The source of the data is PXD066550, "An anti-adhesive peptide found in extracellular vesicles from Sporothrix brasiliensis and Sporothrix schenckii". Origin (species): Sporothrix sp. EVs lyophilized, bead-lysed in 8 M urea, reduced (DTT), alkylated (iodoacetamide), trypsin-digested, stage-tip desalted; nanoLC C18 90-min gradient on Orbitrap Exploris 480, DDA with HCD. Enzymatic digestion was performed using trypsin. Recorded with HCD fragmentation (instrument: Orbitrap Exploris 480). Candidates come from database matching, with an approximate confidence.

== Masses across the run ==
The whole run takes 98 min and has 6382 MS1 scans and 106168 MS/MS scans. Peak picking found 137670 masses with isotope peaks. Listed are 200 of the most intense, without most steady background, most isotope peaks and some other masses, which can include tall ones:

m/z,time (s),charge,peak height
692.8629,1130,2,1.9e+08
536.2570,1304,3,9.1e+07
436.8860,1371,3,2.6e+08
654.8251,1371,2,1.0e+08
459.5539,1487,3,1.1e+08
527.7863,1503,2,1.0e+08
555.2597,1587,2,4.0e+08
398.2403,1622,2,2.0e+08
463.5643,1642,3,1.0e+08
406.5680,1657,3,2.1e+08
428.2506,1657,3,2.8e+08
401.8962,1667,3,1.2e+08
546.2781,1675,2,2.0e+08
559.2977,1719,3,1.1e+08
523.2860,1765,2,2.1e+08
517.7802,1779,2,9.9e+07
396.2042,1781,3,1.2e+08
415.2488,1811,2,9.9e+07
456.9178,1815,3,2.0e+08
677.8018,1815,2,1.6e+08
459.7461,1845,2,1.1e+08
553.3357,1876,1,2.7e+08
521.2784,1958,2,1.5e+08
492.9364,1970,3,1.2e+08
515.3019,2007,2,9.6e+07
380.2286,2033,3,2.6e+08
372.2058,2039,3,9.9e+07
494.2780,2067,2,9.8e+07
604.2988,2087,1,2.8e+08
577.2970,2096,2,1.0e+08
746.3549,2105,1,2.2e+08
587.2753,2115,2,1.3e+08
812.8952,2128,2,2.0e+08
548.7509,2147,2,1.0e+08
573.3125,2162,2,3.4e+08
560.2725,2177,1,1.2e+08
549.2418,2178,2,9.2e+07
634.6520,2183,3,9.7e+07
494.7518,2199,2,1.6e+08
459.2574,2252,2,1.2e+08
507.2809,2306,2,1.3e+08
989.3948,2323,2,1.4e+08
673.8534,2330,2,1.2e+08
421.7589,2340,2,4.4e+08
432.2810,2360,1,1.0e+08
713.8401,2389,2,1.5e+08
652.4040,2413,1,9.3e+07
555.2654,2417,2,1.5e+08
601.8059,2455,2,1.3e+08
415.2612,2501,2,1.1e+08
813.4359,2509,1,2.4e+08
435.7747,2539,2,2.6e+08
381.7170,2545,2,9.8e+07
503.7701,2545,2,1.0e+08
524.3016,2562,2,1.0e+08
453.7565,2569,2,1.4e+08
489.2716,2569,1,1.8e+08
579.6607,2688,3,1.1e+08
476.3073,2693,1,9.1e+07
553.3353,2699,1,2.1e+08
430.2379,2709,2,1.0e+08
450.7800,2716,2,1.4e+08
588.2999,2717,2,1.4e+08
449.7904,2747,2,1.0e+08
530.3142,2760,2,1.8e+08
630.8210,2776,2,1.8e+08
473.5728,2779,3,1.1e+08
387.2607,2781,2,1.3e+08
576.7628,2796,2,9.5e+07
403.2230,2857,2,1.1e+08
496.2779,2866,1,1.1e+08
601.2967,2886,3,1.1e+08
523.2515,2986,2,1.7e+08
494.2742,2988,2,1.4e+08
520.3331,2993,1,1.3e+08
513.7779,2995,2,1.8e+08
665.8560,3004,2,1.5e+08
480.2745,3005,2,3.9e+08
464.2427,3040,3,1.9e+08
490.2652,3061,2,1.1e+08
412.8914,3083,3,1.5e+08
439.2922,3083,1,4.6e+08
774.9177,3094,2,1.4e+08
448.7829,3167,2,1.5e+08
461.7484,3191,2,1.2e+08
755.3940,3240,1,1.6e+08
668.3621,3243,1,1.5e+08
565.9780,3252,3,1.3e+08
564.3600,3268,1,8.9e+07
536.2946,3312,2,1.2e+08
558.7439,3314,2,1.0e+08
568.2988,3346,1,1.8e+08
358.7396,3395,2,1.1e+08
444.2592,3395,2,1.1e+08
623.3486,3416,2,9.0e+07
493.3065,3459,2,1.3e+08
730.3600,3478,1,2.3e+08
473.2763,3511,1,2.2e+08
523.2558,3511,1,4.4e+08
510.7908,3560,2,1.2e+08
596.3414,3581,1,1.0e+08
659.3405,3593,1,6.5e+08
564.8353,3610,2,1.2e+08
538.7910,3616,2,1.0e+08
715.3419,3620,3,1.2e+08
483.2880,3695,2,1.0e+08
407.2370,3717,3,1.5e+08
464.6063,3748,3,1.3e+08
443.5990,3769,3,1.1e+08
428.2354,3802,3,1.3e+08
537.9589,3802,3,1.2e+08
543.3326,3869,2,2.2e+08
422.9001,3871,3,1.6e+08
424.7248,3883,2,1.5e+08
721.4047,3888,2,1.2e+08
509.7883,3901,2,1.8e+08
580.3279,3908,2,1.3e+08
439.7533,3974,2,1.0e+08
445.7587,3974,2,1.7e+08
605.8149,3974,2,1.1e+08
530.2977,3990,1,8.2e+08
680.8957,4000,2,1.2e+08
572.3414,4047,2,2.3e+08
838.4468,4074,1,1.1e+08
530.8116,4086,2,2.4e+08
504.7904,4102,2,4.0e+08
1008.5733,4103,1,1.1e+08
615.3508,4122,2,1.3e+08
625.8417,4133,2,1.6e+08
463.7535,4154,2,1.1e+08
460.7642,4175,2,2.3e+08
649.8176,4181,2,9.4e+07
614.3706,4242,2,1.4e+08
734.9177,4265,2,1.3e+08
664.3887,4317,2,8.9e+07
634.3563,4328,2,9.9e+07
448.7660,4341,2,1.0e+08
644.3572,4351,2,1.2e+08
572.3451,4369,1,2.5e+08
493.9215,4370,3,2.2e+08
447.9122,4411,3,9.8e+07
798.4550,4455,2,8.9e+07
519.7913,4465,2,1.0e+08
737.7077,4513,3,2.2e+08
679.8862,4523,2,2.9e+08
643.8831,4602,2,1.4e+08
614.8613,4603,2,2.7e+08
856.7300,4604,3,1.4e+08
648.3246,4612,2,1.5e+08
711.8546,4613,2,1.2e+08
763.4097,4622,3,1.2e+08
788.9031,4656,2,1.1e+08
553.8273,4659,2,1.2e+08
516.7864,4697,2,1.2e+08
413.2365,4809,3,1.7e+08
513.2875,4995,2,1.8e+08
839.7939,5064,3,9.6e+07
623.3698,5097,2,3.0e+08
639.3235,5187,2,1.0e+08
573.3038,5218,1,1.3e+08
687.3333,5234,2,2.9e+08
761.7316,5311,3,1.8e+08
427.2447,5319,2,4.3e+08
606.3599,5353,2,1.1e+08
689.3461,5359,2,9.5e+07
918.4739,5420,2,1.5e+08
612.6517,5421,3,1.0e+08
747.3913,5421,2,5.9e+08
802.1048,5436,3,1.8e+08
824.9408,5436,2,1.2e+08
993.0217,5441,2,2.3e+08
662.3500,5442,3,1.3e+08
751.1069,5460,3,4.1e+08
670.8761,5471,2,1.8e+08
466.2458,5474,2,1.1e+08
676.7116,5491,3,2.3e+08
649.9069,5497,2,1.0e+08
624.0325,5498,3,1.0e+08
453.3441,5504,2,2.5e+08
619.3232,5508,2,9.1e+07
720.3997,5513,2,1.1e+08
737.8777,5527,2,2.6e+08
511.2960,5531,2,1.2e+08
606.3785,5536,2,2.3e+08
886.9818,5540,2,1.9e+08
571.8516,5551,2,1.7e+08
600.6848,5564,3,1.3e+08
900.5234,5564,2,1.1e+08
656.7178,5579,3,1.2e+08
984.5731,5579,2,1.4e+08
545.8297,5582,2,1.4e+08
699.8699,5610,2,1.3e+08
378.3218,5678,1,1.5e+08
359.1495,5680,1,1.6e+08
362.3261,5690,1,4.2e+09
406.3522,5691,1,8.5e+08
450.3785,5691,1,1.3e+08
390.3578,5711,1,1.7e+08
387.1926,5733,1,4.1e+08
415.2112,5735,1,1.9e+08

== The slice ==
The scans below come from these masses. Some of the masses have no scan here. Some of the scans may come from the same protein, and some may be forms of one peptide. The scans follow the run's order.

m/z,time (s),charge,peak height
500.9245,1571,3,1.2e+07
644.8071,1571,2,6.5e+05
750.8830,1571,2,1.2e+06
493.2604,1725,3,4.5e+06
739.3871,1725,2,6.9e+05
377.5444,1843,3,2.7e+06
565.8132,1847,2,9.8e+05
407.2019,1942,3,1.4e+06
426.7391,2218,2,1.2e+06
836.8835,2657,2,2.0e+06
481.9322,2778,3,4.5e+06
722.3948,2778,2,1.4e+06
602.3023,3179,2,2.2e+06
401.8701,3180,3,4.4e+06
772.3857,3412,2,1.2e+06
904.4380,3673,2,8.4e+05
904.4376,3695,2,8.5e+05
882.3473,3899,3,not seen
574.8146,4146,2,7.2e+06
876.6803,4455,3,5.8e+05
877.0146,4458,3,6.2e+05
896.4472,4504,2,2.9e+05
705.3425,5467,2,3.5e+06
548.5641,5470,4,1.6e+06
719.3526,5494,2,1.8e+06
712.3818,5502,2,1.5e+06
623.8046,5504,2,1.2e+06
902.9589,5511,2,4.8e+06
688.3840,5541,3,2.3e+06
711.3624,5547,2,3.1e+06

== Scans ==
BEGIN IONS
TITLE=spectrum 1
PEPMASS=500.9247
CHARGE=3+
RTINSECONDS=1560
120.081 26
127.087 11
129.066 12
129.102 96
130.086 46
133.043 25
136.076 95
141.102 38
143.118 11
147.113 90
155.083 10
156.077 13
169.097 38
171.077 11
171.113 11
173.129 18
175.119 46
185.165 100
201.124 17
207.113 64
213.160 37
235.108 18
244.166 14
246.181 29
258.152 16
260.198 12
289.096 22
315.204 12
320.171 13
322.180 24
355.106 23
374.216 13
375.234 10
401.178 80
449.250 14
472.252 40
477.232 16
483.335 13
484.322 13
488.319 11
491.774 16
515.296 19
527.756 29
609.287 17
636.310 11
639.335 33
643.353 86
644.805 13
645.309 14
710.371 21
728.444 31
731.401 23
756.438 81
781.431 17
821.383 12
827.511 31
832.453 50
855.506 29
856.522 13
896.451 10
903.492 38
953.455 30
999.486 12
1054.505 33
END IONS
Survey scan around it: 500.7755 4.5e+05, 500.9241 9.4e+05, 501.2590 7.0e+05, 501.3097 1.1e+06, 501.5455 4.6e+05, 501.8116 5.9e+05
Marked peaks:
ion	m/z
imm. Y	136.08
y1	175.12
a2	185.17
b2	213.16
y5^2+	320.17
y3	374.22
y9^2+	477.23
y10^2+	527.76
y11^2+	609.29
y5	639.34
y12^2+	644.81
y12^2+ isotope	645.31
y6	710.37
y9	953.46
b10	999.49
y10	1054.51
Best match: IVAYTGDAAHQAQR, 99%

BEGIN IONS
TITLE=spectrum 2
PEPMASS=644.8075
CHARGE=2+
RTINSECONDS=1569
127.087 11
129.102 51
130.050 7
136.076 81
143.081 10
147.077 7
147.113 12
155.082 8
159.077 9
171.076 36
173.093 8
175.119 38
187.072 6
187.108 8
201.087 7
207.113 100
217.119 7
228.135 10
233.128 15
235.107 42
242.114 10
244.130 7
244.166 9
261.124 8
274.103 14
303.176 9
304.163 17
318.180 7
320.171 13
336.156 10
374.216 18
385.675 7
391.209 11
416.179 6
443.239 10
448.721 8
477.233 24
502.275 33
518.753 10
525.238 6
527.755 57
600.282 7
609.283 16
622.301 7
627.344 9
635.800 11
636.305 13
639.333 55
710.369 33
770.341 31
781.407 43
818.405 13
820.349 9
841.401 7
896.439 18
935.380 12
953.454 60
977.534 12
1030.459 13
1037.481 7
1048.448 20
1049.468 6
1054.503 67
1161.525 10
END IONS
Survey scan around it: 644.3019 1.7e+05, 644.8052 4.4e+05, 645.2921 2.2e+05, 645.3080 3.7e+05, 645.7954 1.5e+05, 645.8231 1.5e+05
Relative to scan 1, the neutral mass is about 212.15 Da lighter. The two peak together, so the shorter may have broken off the longer in the ion source. Shared peaks include that scan's y3, y5, y6, y9, y9^2+, y10, y10^2+ and y11^2+.
Marked peaks:
ion	m/z
imm. Y	136.08
internal AA	143.08
internal TG	159.08
y1	175.12
internal DA	187.07
a2	207.11
b2	235.11
internal TGD	274.10
y2	303.18
b3	336.16
y3	374.22
y7^2+	391.21
y8^2+	448.72
y9^2+	477.23
y4	502.28
y10-H2O^2+	518.75
y10^2+	527.76
y11-H2O^2+	600.28
y11^2+	609.28
y5-NH3	622.30
prec-H2O^2+	635.80
prec-H2O^2+ isotope	636.31
y5	639.33
y6	710.37
y7	781.41
y8	896.44
y9	953.45
y10-NH3	1037.48
y10	1054.50
Best match: AYTGDAAHQAQR, 99%

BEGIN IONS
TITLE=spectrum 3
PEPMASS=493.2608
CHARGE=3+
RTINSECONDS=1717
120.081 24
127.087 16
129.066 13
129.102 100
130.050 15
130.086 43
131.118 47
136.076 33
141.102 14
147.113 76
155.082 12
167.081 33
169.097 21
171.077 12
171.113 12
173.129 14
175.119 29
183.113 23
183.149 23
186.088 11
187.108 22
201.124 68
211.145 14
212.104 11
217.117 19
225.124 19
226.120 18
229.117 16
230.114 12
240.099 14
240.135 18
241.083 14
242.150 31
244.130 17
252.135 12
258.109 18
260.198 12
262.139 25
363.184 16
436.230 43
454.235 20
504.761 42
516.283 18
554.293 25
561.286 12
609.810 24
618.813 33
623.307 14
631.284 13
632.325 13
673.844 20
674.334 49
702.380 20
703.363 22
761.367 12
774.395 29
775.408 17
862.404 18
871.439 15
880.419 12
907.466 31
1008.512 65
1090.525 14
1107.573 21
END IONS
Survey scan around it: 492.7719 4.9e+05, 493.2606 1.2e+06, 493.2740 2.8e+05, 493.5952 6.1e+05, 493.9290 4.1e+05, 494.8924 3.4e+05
Marked peaks:
ion	m/z
y1-H2O	129.10
y1-NH3	130.09
imm. Y	136.08
y1	147.11
internal TGA-H2O	212.10
b2-NH3	225.12
internal TGA	230.11
b2	242.15
y2-H2O	244.13
y2	262.14
y3	363.18
y8^2+	454.24
y9^2+	504.76
y10^2+	554.29
y11-H2O^2+	609.81
y11^2+	618.81
y5	623.31
y12-H2O^2+	673.84
y12-NH3^2+	674.33
y8	907.47
y9	1008.51
y10	1107.57
Best match: IQEVTGARPYTDK, 99%

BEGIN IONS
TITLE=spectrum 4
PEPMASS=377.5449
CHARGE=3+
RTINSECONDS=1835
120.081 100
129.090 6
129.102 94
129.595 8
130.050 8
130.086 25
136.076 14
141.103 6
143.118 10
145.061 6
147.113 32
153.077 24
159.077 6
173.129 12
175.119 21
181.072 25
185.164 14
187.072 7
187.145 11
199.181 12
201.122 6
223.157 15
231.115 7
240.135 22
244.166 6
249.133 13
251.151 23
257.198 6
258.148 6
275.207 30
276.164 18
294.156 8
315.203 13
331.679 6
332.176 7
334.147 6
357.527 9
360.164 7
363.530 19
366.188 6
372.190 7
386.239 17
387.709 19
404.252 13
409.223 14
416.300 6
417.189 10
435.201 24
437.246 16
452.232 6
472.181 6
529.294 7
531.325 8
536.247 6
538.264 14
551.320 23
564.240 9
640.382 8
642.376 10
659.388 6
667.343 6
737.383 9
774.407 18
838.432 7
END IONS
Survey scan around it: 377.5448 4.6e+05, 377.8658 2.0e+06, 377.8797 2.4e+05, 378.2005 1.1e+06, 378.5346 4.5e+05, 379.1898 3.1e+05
Marked peaks:
ion	m/z
b2	145.06
y1	175.12
b3-H2O	240.14
b3	258.15
y6^2+	387.71
y3	416.30
y7^2+	437.25
y4	531.33
y5	659.39
y6	774.41
Best match: GSLVDQDKLR, 90%

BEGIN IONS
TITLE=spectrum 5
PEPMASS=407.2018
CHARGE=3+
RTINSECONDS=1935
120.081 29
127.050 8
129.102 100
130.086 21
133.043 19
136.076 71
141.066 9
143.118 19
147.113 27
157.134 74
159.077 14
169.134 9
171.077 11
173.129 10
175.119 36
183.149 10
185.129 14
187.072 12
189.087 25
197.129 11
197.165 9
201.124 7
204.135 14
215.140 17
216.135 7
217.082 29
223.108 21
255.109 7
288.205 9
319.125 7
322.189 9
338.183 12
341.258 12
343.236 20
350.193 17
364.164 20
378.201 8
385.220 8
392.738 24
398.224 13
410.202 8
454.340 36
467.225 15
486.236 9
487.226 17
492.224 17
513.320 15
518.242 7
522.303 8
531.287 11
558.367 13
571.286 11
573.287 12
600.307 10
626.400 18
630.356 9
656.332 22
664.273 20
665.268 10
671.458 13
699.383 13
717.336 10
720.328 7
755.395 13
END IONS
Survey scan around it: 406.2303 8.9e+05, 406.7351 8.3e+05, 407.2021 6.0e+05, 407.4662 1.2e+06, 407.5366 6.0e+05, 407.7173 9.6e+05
Marked peaks:
ion	m/z
imm. F	120.08
a2	157.13
y1	175.12
b2	185.13
y2	322.19
y6-CH4SO^2+	378.20
y6^2+	410.20
y8^2+	518.24
y4	573.29
y5-CH4SO	656.33
y5	720.33
y6-CH4SO	755.40
Best match: AISEVM[Oxidation]NHFR, 99%

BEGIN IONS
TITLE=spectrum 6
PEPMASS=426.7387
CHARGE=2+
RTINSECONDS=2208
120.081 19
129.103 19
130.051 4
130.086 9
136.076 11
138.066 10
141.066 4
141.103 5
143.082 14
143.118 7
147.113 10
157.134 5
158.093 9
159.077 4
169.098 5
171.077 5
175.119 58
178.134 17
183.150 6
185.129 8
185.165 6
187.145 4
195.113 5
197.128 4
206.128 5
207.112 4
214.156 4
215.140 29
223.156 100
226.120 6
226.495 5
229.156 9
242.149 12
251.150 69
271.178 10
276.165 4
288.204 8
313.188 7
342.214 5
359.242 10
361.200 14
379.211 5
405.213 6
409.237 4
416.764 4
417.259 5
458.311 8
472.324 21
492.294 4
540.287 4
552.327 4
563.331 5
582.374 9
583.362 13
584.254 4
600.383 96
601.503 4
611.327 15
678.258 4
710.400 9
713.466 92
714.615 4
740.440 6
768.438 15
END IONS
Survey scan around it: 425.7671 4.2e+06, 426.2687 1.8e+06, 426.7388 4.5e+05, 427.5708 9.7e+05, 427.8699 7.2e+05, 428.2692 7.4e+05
Marked peaks:
ion	m/z
b1	143.08
y1-NH3	158.09
y1	175.12
a2	214.16
b2	242.15
y2-NH3	271.18
y2	288.20
b3	313.19
y4	540.29
y5	611.33
y6	710.40
Best match: [Carbamyl]-VVADHIR, 90%

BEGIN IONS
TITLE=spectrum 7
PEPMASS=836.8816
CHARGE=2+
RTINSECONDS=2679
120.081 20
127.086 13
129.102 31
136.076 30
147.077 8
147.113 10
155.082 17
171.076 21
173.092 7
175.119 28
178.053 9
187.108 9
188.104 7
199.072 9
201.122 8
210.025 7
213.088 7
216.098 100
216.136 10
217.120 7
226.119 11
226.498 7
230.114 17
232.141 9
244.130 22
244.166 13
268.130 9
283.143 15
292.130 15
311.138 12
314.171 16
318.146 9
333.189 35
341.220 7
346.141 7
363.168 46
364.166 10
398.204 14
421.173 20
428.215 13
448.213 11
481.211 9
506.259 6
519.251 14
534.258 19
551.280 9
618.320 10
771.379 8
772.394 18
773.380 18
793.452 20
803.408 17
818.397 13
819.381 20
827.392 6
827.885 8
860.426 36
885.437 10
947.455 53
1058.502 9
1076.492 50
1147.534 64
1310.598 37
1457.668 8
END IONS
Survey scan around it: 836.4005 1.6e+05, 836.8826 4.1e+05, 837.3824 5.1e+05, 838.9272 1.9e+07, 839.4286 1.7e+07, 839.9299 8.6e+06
Marked peaks:
ion	m/z
imm. F	120.08
imm. Y	136.08
y1	175.12
a2	188.10
b2-NH3	199.07
b2	216.10
y2	232.14
internal FY-CO	283.14
internal FY	311.14
y3	333.19
b3-NH3	346.14
b3	363.17
y4	448.21
y5	519.25
y6	618.32
y8	803.41
prec-H2O^2+	827.89
y9	860.43
y10	947.46
y11-H2O	1058.50
y11	1076.49
y12	1147.53
y13	1310.60
y14	1457.67
Best match: TNFYAESGGQVADTGR, 99%

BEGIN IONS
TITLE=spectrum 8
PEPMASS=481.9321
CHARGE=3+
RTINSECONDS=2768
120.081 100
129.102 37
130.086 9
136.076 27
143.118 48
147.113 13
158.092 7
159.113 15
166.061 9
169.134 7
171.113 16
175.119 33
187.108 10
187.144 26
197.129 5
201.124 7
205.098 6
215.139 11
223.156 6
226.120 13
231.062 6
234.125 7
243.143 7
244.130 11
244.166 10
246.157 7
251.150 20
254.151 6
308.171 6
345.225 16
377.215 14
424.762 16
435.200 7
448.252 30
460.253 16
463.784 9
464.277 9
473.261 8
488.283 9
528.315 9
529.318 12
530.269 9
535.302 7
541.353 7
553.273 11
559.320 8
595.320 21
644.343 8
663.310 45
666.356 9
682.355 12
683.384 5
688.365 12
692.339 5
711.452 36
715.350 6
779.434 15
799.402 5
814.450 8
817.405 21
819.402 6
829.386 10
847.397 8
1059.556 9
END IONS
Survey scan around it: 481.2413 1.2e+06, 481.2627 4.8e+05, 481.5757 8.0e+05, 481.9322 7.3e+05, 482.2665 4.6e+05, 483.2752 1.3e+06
Marked peaks:
ion	m/z
a2	143.12
y1-NH3	158.09
b2	171.11
y1	175.12
a3	244.17
y2	246.16
b3-H2O	254.15
y3	345.23
y4	460.25
y8^2+	473.26
y9^2+	530.27
y5	559.32
y6	688.37
y7-H2O	799.40
y7	817.41
y9	1059.56
Best match: GLTINKEEVDVAR, 99%

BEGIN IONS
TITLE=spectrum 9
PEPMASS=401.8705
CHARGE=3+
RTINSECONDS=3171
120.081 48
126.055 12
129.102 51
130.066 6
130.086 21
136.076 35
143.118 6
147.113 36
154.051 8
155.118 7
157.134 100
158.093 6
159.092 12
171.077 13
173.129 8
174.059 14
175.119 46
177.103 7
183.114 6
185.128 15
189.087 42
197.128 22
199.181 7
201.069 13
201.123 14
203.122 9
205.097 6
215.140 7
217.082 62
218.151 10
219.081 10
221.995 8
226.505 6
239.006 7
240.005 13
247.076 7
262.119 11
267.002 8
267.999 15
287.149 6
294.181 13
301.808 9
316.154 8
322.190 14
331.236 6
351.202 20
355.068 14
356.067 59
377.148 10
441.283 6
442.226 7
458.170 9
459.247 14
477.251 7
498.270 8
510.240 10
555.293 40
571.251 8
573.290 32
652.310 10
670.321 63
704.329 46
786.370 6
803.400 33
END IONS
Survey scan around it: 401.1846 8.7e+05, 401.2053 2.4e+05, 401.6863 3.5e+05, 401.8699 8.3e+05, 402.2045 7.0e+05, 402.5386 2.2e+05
Relative to scan 5, the neutral mass is about 15.99 Da lighter. Recurring here: that scan's b2, y1, y2 and y4. Moved by the same mass, divided by the ion's charge: that scan's y5 to 704.33, y8^2+ to 510.24.
Marked peaks:
ion	m/z
imm. F	120.08
a2	157.13
y1-NH3	158.09
y1	175.12
b2	185.13
y4^2+	287.15
y2	322.19
y3	459.25
y8^2+	510.24
y4	573.29
y5	704.33
y6-NH3	786.37
y6	803.40
Best match: AISEVMNHFR, 99%

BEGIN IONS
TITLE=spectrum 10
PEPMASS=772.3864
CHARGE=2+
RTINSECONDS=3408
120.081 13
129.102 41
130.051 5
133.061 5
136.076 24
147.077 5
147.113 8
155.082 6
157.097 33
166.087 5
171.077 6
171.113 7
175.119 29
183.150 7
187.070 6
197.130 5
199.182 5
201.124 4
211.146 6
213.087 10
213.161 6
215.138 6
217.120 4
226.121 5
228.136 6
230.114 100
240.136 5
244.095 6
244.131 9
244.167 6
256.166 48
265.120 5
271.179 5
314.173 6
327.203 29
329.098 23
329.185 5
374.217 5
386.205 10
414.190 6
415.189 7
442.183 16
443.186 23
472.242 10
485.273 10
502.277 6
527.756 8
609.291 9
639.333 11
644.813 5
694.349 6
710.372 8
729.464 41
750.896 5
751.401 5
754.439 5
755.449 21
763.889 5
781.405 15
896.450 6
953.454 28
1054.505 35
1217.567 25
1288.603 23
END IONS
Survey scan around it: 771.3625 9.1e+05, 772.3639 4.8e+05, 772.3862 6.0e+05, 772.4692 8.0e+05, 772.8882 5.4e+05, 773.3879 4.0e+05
Relative to scan 1, the neutral mass is about 43.01 Da heavier. The peaks in common include scan 1's y3, y5, y6, y9, y10, y10^2+, y11^2+ and y12^2+. Moved by the same mass: that scan's b2 to 256.17.
Marked peaks:
ion	m/z
a1	129.10
imm. Y	136.08
b1	157.10
internal VA	171.11
y1	175.12
internal DA	187.07
internal GDA	244.10
b2	256.17
internal YT	265.12
b3	327.20
y3	374.22
y4	502.28
y10^2+	527.76
y11^2+	609.29
y5	639.33
y12^2+	644.81
y13^2+	694.35
y6	710.37
y7	781.41
y8	896.45
y9	953.45
y10	1054.51
y11	1217.57
y12	1288.60
Best match: [Carbamyl]-IVAYTGDAAHQAQR, 80% / anything else, 20%

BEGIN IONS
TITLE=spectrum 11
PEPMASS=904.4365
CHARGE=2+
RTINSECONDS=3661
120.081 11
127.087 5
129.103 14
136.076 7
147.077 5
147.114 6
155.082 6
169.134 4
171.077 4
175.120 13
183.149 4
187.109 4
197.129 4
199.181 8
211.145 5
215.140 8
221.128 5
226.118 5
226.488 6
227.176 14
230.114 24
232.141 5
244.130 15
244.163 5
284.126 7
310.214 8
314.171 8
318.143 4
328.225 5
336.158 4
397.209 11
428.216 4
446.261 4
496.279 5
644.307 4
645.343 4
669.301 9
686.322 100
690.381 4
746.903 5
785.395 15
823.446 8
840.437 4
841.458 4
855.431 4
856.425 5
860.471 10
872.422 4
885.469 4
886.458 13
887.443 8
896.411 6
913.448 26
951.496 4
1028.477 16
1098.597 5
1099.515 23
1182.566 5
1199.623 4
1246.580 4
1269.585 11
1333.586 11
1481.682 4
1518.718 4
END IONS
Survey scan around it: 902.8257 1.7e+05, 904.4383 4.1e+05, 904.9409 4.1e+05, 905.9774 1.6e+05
Marked peaks:
ion	m/z
imm. F	120.08
internal VP-CO	169.13
y1	175.12
internal VP	197.13
a2	199.18
internal LT	215.14
b2	227.18
y2	232.14
b3-H2O	310.21
internal TFS-H2O	318.14
b3	328.23
internal TFS	336.16
y6-NH3	669.30
y6	686.32
y7	785.40
y8	856.43
y9-NH3	896.41
y9	913.45
y10	1028.48
y11	1099.52
y13-CH4SO	1269.59
y13	1333.59
Best match: LLTFSM[Oxidation]ADGAVPNNEGR, 99%

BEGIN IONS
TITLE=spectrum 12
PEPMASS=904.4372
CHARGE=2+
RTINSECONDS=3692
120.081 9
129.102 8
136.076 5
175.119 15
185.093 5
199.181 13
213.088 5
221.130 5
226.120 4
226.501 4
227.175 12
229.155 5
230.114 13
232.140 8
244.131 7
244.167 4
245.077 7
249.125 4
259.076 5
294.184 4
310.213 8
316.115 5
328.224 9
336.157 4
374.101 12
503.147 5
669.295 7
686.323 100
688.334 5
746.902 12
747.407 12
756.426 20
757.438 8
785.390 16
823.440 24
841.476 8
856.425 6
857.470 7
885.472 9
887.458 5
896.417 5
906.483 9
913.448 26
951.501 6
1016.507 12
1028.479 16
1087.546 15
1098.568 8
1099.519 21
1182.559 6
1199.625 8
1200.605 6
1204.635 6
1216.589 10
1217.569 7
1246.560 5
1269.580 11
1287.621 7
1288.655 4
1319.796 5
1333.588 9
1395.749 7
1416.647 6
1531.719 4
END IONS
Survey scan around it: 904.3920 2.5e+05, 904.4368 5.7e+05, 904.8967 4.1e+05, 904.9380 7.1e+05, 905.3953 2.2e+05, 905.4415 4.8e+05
The same precursor as scan 11. Shared peaks include scan 11's y2, y6, y7, y8, y9, y10, y11 and y13.
Marked peaks:
ion	m/z
imm. F	120.08
y1	175.12
a2	199.18
internal TF-CO	221.13
b2	227.18
y2	232.14
internal TF	249.13
b3-H2O	310.21
b3	328.22
internal TFS	336.16
y6-NH3	669.30
y6	686.32
y7	785.39
y8	856.43
y9-NH3	896.42
y9	913.45
y10	1028.48
y11	1099.52
y12-CH4SO	1182.56
y12	1246.56
y13-CH4SO	1269.58
y13	1333.59
y14-CH4SO	1416.65
Best match: LLTFSM[Oxidation]ADGAVPNNEGR, 99%

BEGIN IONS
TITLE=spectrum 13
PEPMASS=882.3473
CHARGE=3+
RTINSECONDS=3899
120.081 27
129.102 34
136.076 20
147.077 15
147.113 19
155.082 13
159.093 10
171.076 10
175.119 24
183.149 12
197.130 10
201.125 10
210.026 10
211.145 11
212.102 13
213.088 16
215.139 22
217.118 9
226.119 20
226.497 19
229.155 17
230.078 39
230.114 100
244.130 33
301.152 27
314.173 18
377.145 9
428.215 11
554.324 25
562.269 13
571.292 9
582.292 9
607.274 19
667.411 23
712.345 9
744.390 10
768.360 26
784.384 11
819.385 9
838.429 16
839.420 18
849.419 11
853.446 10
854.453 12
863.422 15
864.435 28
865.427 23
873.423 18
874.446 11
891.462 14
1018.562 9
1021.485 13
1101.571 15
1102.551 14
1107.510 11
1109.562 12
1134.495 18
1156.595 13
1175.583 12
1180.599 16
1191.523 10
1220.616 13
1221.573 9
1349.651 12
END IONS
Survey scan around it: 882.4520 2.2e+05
Marked peaks:
ion	m/z
imm. F	120.08
y1-H2O	129.10
imm. Y	136.08
y1	147.11
imm. W	159.09
b2	230.08
y2-H2O	244.13
b3	377.15
y4	562.27
y9	1134.50
y10	1191.52
Best match: DNFWEM[Oxidation]GDQGPC[Carbamidomethyl]GPC[Carbamidomethyl]SEVHYDK via the M+1 peak, 90%

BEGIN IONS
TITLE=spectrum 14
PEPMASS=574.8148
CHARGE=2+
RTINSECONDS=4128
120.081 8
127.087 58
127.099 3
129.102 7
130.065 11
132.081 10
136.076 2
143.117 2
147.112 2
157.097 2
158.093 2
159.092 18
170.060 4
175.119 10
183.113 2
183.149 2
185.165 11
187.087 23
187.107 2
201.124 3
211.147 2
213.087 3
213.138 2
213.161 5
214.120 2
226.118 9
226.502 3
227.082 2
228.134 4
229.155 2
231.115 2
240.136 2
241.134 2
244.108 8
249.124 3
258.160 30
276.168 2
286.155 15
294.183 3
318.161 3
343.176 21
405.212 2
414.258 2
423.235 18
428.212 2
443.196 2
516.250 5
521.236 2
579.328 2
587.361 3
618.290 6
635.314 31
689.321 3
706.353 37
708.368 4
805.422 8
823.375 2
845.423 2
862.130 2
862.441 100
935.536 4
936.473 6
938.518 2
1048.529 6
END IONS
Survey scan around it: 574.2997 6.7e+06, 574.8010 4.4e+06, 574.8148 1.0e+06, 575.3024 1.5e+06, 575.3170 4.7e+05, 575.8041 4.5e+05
Marked peaks:
ion	m/z
imm. F	120.08
y1-H2O	129.10
y1	147.11
a2	185.17
b2	213.16
y2	294.18
y3-H2O	405.21
y6	708.37
y7	823.38
y8	936.47
Best match: IVIDDVAEFK, 90%

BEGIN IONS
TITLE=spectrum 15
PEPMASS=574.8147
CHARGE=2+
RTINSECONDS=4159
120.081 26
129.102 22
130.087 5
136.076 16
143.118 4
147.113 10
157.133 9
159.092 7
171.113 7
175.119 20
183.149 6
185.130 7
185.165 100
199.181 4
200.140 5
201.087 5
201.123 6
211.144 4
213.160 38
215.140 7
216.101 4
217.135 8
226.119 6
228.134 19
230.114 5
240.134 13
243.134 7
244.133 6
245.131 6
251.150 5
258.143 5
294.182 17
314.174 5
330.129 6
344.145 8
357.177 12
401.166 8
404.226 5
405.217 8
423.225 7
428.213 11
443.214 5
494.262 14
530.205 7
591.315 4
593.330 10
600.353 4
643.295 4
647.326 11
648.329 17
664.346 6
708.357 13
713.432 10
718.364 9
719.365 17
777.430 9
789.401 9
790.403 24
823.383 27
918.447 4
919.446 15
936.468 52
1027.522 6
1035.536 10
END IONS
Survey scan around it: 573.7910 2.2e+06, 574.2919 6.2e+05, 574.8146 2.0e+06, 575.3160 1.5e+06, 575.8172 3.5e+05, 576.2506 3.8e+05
The same precursor as scan 14. Shared peaks include that scan's b2, y1, y2, y6, y7 and y8.
Marked peaks:
ion	m/z
imm. F	120.08
y1-H2O	129.10
y1-NH3	130.09
internal VA-CO	143.12
y1	147.11
internal VA	171.11
a2	185.17
internal AE	201.09
b2	213.16
y2	294.18
internal DDV	330.13
internal IDD	344.15
internal DDVA	401.17
y3-H2O	405.22
y3	423.23
internal VIDD	443.21
y4	494.26
y5	593.33
y6	708.36
y7	823.38
y8-NH3	919.45
y8	936.47
y9	1035.54
Best match: IVIDDVAEFK, 99%

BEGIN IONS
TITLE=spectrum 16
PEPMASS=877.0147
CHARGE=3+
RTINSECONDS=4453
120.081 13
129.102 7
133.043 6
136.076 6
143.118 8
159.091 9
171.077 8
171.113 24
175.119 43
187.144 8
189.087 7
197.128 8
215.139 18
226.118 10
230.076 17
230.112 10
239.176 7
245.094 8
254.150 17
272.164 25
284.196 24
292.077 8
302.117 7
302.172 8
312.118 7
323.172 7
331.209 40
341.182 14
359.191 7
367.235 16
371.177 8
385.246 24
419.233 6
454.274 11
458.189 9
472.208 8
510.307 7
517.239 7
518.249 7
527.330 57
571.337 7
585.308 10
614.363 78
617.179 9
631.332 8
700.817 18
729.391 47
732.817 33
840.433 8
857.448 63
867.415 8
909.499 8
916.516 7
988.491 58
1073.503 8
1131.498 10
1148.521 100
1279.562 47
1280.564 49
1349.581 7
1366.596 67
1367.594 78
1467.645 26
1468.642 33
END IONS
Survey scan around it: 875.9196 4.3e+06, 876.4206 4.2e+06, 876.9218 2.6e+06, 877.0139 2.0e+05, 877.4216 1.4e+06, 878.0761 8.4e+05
Marked peaks: nothing assigned
Best match: no peptide assigned

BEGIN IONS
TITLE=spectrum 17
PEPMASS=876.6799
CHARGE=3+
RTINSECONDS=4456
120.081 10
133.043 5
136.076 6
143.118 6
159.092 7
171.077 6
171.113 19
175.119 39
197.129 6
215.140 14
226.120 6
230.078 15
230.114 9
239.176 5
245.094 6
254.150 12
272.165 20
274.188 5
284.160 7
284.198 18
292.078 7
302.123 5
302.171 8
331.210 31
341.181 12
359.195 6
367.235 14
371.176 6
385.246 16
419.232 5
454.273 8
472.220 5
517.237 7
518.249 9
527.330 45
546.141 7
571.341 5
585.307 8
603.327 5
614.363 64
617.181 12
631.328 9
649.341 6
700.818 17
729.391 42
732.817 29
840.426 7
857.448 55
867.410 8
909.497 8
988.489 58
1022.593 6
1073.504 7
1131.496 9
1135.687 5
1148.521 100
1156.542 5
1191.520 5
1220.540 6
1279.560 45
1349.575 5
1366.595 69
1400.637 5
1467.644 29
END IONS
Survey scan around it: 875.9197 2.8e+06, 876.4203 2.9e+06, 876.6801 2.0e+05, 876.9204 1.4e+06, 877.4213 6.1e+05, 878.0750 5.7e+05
Marked peaks:
ion	m/z
imm. F	120.08
imm. C(cam)	133.04
imm. Y	136.08
imm. W	159.09
b2	230.08
y10	1191.52
Best match: DNFWEMGDQGPC[Carbamidomethyl]GPC[Carbamidomethyl]SEVHYDK, 50% / anything else, 50%

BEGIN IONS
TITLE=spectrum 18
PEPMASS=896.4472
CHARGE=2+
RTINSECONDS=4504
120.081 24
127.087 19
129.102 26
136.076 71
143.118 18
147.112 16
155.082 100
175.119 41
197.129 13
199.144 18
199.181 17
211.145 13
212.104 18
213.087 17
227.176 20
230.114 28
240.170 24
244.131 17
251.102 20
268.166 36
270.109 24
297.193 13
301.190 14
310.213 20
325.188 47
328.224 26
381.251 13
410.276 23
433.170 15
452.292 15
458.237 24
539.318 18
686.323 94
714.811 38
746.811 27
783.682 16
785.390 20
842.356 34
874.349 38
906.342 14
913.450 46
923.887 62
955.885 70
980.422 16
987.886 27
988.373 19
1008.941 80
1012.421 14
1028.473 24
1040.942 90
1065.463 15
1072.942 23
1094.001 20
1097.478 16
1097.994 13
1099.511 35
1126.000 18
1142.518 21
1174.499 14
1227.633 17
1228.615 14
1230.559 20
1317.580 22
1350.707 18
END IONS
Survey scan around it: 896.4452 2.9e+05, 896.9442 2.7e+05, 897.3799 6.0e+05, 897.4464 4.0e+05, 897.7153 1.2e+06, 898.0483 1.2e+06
Against scan 11, this peptide measures about 15.98 Da lighter. Recurring here: scan 11's b2, b3, y1, y6, y7, y9, y10 and y11. Shifted by that mass: scan 11's y13 to 1317.58.
Marked peaks:
ion	m/z
imm. F	120.08
y1	175.12
a2	199.18
b2	227.18
internal AVP	268.17
b3-H2O	310.21
internal GAVP	325.19
b3	328.22
y6	686.32
y7	785.39
y9	913.45
y10	1028.47
y11	1099.51
y12	1230.56
y13	1317.58
Best match: LLTFSMADGAVPNNEGR, 90%

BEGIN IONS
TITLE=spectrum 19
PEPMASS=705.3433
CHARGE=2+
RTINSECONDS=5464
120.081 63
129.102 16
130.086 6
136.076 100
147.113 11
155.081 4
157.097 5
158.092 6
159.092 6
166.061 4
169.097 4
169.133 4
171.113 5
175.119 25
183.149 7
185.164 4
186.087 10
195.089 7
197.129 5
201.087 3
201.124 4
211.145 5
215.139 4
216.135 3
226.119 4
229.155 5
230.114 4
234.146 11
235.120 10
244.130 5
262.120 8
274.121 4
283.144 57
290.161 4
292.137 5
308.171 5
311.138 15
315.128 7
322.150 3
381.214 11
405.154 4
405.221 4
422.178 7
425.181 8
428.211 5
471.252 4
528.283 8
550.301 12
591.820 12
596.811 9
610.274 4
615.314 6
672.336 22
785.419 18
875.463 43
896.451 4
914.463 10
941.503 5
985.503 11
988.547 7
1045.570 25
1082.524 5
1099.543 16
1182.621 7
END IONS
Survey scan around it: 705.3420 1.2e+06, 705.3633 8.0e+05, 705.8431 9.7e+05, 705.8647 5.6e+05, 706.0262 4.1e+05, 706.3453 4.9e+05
Marked peaks:
ion	m/z
imm. F	120.08
y1-H2O	129.10
y1-NH3	130.09
imm. Y	136.08
y1	147.11
internal NA-CO	158.09
internal IG	171.11
internal NA	186.09
internal AE	201.09
y2-H2O	216.14
y2	234.15
internal FN	262.12
a2	283.14
b2	311.14
internal NAE	315.13
y3	381.21
b3	425.18
internal NAEI	428.21
y4	528.28
y5	615.31
y6	672.34
y7	785.42
y8-H2O	896.45
y8	914.46
y9	985.50
y10-NH3	1082.52
y10	1099.54
Best match: YFNAEIGSFFSK, 99%

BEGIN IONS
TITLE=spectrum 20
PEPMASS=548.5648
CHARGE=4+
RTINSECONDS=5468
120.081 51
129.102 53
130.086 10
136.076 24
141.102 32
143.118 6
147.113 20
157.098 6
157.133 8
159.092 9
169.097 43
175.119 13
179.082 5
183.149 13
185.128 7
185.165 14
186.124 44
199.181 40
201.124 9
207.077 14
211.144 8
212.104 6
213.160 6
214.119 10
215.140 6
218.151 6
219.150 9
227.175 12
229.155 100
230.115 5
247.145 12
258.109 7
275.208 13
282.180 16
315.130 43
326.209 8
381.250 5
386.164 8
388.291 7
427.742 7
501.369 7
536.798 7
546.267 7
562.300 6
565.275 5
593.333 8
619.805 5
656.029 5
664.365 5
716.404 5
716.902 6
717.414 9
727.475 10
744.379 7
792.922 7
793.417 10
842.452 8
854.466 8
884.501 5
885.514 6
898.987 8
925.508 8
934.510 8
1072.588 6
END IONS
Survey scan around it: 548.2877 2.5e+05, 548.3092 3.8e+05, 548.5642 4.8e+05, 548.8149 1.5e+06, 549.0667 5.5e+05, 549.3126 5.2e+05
Marked peaks:
ion	m/z
imm. F	120.08
y1-H2O	129.10
y1-NH3	130.09
y1	147.11
a2	199.18
b2	227.18
y2	275.21
internal LPA	282.18
internal PALV	381.25
y11^2+	664.37
y6	727.48
y13^2+	792.92
y13^2+ isotope	793.42
y14^2+	842.45
y15^2+	898.99
y16-H2O^2+	925.51
y16^2+	934.51
Best match: ILPALVEQMGHQFPE[Methyl]IVKK, 45% / ILPALVEQMGHQFPEIVK[Methyl]K, 20% / anything else, 35%
These differ only in where the modification sits.

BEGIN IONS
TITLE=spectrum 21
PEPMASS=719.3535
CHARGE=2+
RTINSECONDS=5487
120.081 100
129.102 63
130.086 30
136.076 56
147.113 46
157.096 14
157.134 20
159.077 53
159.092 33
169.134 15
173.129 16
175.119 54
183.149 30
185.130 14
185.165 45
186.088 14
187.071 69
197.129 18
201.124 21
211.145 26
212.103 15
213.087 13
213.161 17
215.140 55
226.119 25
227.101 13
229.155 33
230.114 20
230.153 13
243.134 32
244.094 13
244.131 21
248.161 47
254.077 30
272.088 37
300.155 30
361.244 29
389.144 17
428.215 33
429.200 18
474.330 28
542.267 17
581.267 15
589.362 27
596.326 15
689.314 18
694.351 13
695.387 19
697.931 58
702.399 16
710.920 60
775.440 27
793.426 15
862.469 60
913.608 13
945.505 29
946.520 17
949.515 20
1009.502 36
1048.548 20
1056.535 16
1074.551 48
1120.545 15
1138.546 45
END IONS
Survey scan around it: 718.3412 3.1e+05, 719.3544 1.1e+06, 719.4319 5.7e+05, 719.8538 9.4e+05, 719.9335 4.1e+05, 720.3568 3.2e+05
Marked peaks:
ion	m/z
y1-H2O	129.10
y1-NH3	130.09
y1	147.11
a2	159.08
imm. W	159.09
b2	187.07
y2-H2O	230.15
y2	248.16
b3	300.16
y3	361.24
internal SWD	389.14
b4	429.20
y4	474.33
y5	589.36
y6	775.44
y7	862.47
y8-CH4SO	945.51
y8	1009.50
y9-CH4SO	1074.55
y9-H2O	1120.55
y9	1138.55
Best match: DAIEM[Oxidation]SWDLLTK, 99%

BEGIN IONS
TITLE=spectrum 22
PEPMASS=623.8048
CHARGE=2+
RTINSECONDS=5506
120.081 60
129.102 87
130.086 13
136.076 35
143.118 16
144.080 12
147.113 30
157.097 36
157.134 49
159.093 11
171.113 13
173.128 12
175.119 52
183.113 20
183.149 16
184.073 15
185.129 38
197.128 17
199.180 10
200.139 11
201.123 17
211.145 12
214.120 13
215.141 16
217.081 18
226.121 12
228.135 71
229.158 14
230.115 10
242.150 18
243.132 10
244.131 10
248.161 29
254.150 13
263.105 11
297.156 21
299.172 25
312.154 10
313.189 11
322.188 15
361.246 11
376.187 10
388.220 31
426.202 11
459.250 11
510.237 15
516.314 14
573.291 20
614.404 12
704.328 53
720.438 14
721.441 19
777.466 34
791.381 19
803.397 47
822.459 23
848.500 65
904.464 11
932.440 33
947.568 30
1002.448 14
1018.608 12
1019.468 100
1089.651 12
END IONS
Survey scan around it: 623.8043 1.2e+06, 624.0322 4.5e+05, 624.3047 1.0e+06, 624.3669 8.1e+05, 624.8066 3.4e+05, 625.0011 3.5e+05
Against scan 9, the neutral mass is about 43.01 Da heavier. Shared peaks include scan 9's y1, y2, y3, y4, y5, y6 and y8^2+. Shifted by that mass: scan 9's b2 to 228.14.
Marked peaks:
ion	m/z
imm. F	120.08
y1	175.12
a2	200.14
b2	228.14
b3-H2O	297.16
y2	322.19
b4-H2O	426.20
y3	459.25
y8^2+	510.24
y4	573.29
y5	704.33
y6	803.40
y7	932.44
y8-NH3	1002.45
y8	1019.47
Best match: [Carbamyl]-AISEVMNHFR, 65% / anything else, 35%

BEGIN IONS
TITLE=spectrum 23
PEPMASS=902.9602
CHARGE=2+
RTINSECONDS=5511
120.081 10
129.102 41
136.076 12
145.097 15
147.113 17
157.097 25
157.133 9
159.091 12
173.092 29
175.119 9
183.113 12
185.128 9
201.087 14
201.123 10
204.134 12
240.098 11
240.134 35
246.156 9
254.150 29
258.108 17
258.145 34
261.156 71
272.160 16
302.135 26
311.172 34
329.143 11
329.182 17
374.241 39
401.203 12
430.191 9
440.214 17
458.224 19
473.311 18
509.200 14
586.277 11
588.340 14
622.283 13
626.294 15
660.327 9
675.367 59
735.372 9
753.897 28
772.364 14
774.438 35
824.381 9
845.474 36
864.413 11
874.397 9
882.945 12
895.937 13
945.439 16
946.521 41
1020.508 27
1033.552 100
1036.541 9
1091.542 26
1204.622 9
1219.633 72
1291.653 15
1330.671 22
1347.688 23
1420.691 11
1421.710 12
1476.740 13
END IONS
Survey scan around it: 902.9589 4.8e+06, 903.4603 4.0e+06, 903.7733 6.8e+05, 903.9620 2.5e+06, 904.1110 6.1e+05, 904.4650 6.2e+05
Marked peaks:
ion	m/z
a2	129.10
internal TA-CO	145.10
y1	147.11
b2	157.10
imm. W	159.09
internal TA	173.09
internal VT-H2O	183.11
internal AE	201.09
internal VT	201.12
y2	204.13
internal EQ-H2O	240.10
b3-H2O	240.13
internal VTA-H2O	254.15
internal EQ	258.11
b3	258.15
y3	261.16
internal VTA	272.16
internal TAE	302.14
b4-H2O	311.17
internal AEQ	329.14
b4	329.18
y4	374.24
internal VTAE	401.20
internal TAEQ	430.19
b5-H2O	440.21
b5	458.22
y5	473.31
b6	586.28
y6	588.34
y7	675.37
b7	772.36
y8	774.44
y9	845.47
y10	946.52
y11	1033.55
y12	1219.63
y13-NH3	1330.67
y13	1347.69
y14	1476.74
Best match: GVTAEQWSTAVSDVIGGK, 99%

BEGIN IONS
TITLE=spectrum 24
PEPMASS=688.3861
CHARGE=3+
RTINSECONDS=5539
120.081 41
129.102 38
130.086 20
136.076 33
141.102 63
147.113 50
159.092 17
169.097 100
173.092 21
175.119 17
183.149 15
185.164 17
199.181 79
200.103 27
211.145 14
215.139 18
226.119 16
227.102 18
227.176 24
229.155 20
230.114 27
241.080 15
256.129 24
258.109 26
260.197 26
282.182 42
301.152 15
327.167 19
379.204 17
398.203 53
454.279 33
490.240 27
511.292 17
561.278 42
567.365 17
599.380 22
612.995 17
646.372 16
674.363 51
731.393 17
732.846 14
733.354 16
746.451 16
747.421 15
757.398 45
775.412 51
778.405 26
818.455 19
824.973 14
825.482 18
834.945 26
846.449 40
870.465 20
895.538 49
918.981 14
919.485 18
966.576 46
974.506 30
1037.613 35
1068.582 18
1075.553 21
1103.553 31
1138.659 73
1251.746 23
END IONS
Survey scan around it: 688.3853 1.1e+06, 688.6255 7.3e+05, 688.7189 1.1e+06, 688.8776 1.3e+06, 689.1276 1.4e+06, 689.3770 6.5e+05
Marked peaks:
ion	m/z
imm. F	120.08
y1-H2O	129.10
y1-NH3	130.09
y1	147.11
a2	199.18
b2	227.18
y2-NH3	229.16
internal LPA	282.18
y5	599.38
y16^3+	613.00
y6	746.45
y13^2+	778.41
y14^2+	834.95
y15^2+	870.47
y16^2+	918.98
y16^2+ isotope	919.49
y9	1068.58
Best match: ILPALVEQMGHQFPE[Methyl]IVK, 35% / anything else, 65%

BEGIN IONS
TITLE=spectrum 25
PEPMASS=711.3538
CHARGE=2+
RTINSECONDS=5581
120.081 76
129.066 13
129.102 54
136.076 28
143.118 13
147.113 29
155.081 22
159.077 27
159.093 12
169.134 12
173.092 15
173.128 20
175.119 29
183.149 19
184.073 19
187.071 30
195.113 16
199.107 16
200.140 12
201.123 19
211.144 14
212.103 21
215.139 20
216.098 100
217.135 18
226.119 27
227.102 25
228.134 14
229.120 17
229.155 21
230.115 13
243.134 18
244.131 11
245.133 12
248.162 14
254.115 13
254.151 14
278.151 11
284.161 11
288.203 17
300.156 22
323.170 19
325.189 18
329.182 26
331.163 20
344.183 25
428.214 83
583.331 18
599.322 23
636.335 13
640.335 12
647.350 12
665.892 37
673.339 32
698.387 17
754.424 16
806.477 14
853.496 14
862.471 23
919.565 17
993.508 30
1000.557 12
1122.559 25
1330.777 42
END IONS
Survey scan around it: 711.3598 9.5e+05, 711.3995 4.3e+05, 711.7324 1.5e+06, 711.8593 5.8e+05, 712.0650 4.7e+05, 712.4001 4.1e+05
Compared with scan 21, this peptide measures about 16.00 Da lighter. The peaks in common include that scan's b2, b3, y1, y2 and y7. Shifted by that mass: scan 21's y8 to 993.51, y9 to 1122.56.
Marked peaks:
ion	m/z
y1-H2O	129.10
y1	147.11
a2	159.08
imm. W	159.09
b2	187.07
y2	248.16
b3	300.16
y7	862.47
y8	993.51
y9	1122.56
Best match: DAIEMSWDLLTK, 90%

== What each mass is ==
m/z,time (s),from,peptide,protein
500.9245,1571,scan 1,IVAYTGDAAHQAQR,ALA1
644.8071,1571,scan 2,AYTGDAAHQAQR,ALA1
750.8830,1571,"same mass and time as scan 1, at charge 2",IVAYTGDAAHQAQR,ALA1
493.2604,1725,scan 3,IQEVTGARPYTDK,ALA1
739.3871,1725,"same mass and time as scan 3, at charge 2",IQEVTGARPYTDK,ALA1
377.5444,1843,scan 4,GSLVDQDKLR,ALA1
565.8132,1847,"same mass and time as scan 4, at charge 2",GSLVDQDKLR,ALA1
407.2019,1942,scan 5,AISEVM[Oxidation]NHFR,ALA1
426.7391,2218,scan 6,[Carbamyl]-VVADHIR,ALA1
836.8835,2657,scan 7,TNFYAESGGQVADTGR,ALA1
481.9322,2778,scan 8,GLTINKEEVDVAR,ALA1
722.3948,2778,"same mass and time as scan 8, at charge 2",GLTINKEEVDVAR,ALA1
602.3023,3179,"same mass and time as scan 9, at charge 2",AISEVMNHFR,ALA1
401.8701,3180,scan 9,AISEVMNHFR,ALA1
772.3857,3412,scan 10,[Carbamyl]-IVAYTGDAAHQAQR (uncertain),"ALA1, if the peptide is right"
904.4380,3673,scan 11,LLTFSM[Oxidation]ADGAVPNNEGR,ALA1
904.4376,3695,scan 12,LLTFSM[Oxidation]ADGAVPNNEGR,ALA1
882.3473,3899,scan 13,DNFWEM[Oxidation]GDQGPC[Carbamidomethyl]GPC[Carbamidomethyl]SEVHYDK via the M+1 peak,ALA1
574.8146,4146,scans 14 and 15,IVIDDVAEFK,ALA1
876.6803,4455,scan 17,DNFWEMGDQGPC[Carbamidomethyl]GPC[Carbamidomethyl]SEVHYDK (uncertain),"ALA1, if the peptide is right"
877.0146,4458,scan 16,unlabelled,-
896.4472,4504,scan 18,LLTFSMADGAVPNNEGR,ALA1
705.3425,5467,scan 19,YFNAEIGSFFSK,ALA1
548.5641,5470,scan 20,ILPALVEQMGHQFPE[Methyl]IVKK (only a guess),"ALA1, if the peptide is right"
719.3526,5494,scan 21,DAIEM[Oxidation]SWDLLTK,ALA1
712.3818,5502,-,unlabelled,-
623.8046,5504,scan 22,[Carbamyl]-AISEVMNHFR (uncertain),"ALA1, if the peptide is right"
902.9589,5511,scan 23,GVTAEQWSTAVSDVIGGK,ALA1
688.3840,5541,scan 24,ILPALVEQMGHQFPE[Methyl]IVK (only a guess),"ALA1, if the peptide is right"
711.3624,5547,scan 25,DAIEMSWDLLTK,ALA1

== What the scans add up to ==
- Scans 1, 2, 3, 4, 5, 6, 7, 8, 9, 11, 12, 13, 14, 15, 18, 19, 21, 23 and 25: 14 peptides of Alanine--tRNA ligase (ALA1, A0ABP0ANR3, Sporothrix eucalyptigena). These scans cover residues 115-126, 175-196, 272-284, 299-322, 340-351, 438-450, 531-556, 622-631, 748-761, 863-872 and 905-922 of its 960 residues. Scans 10, 17, 20, 22 and 24 may belong here too.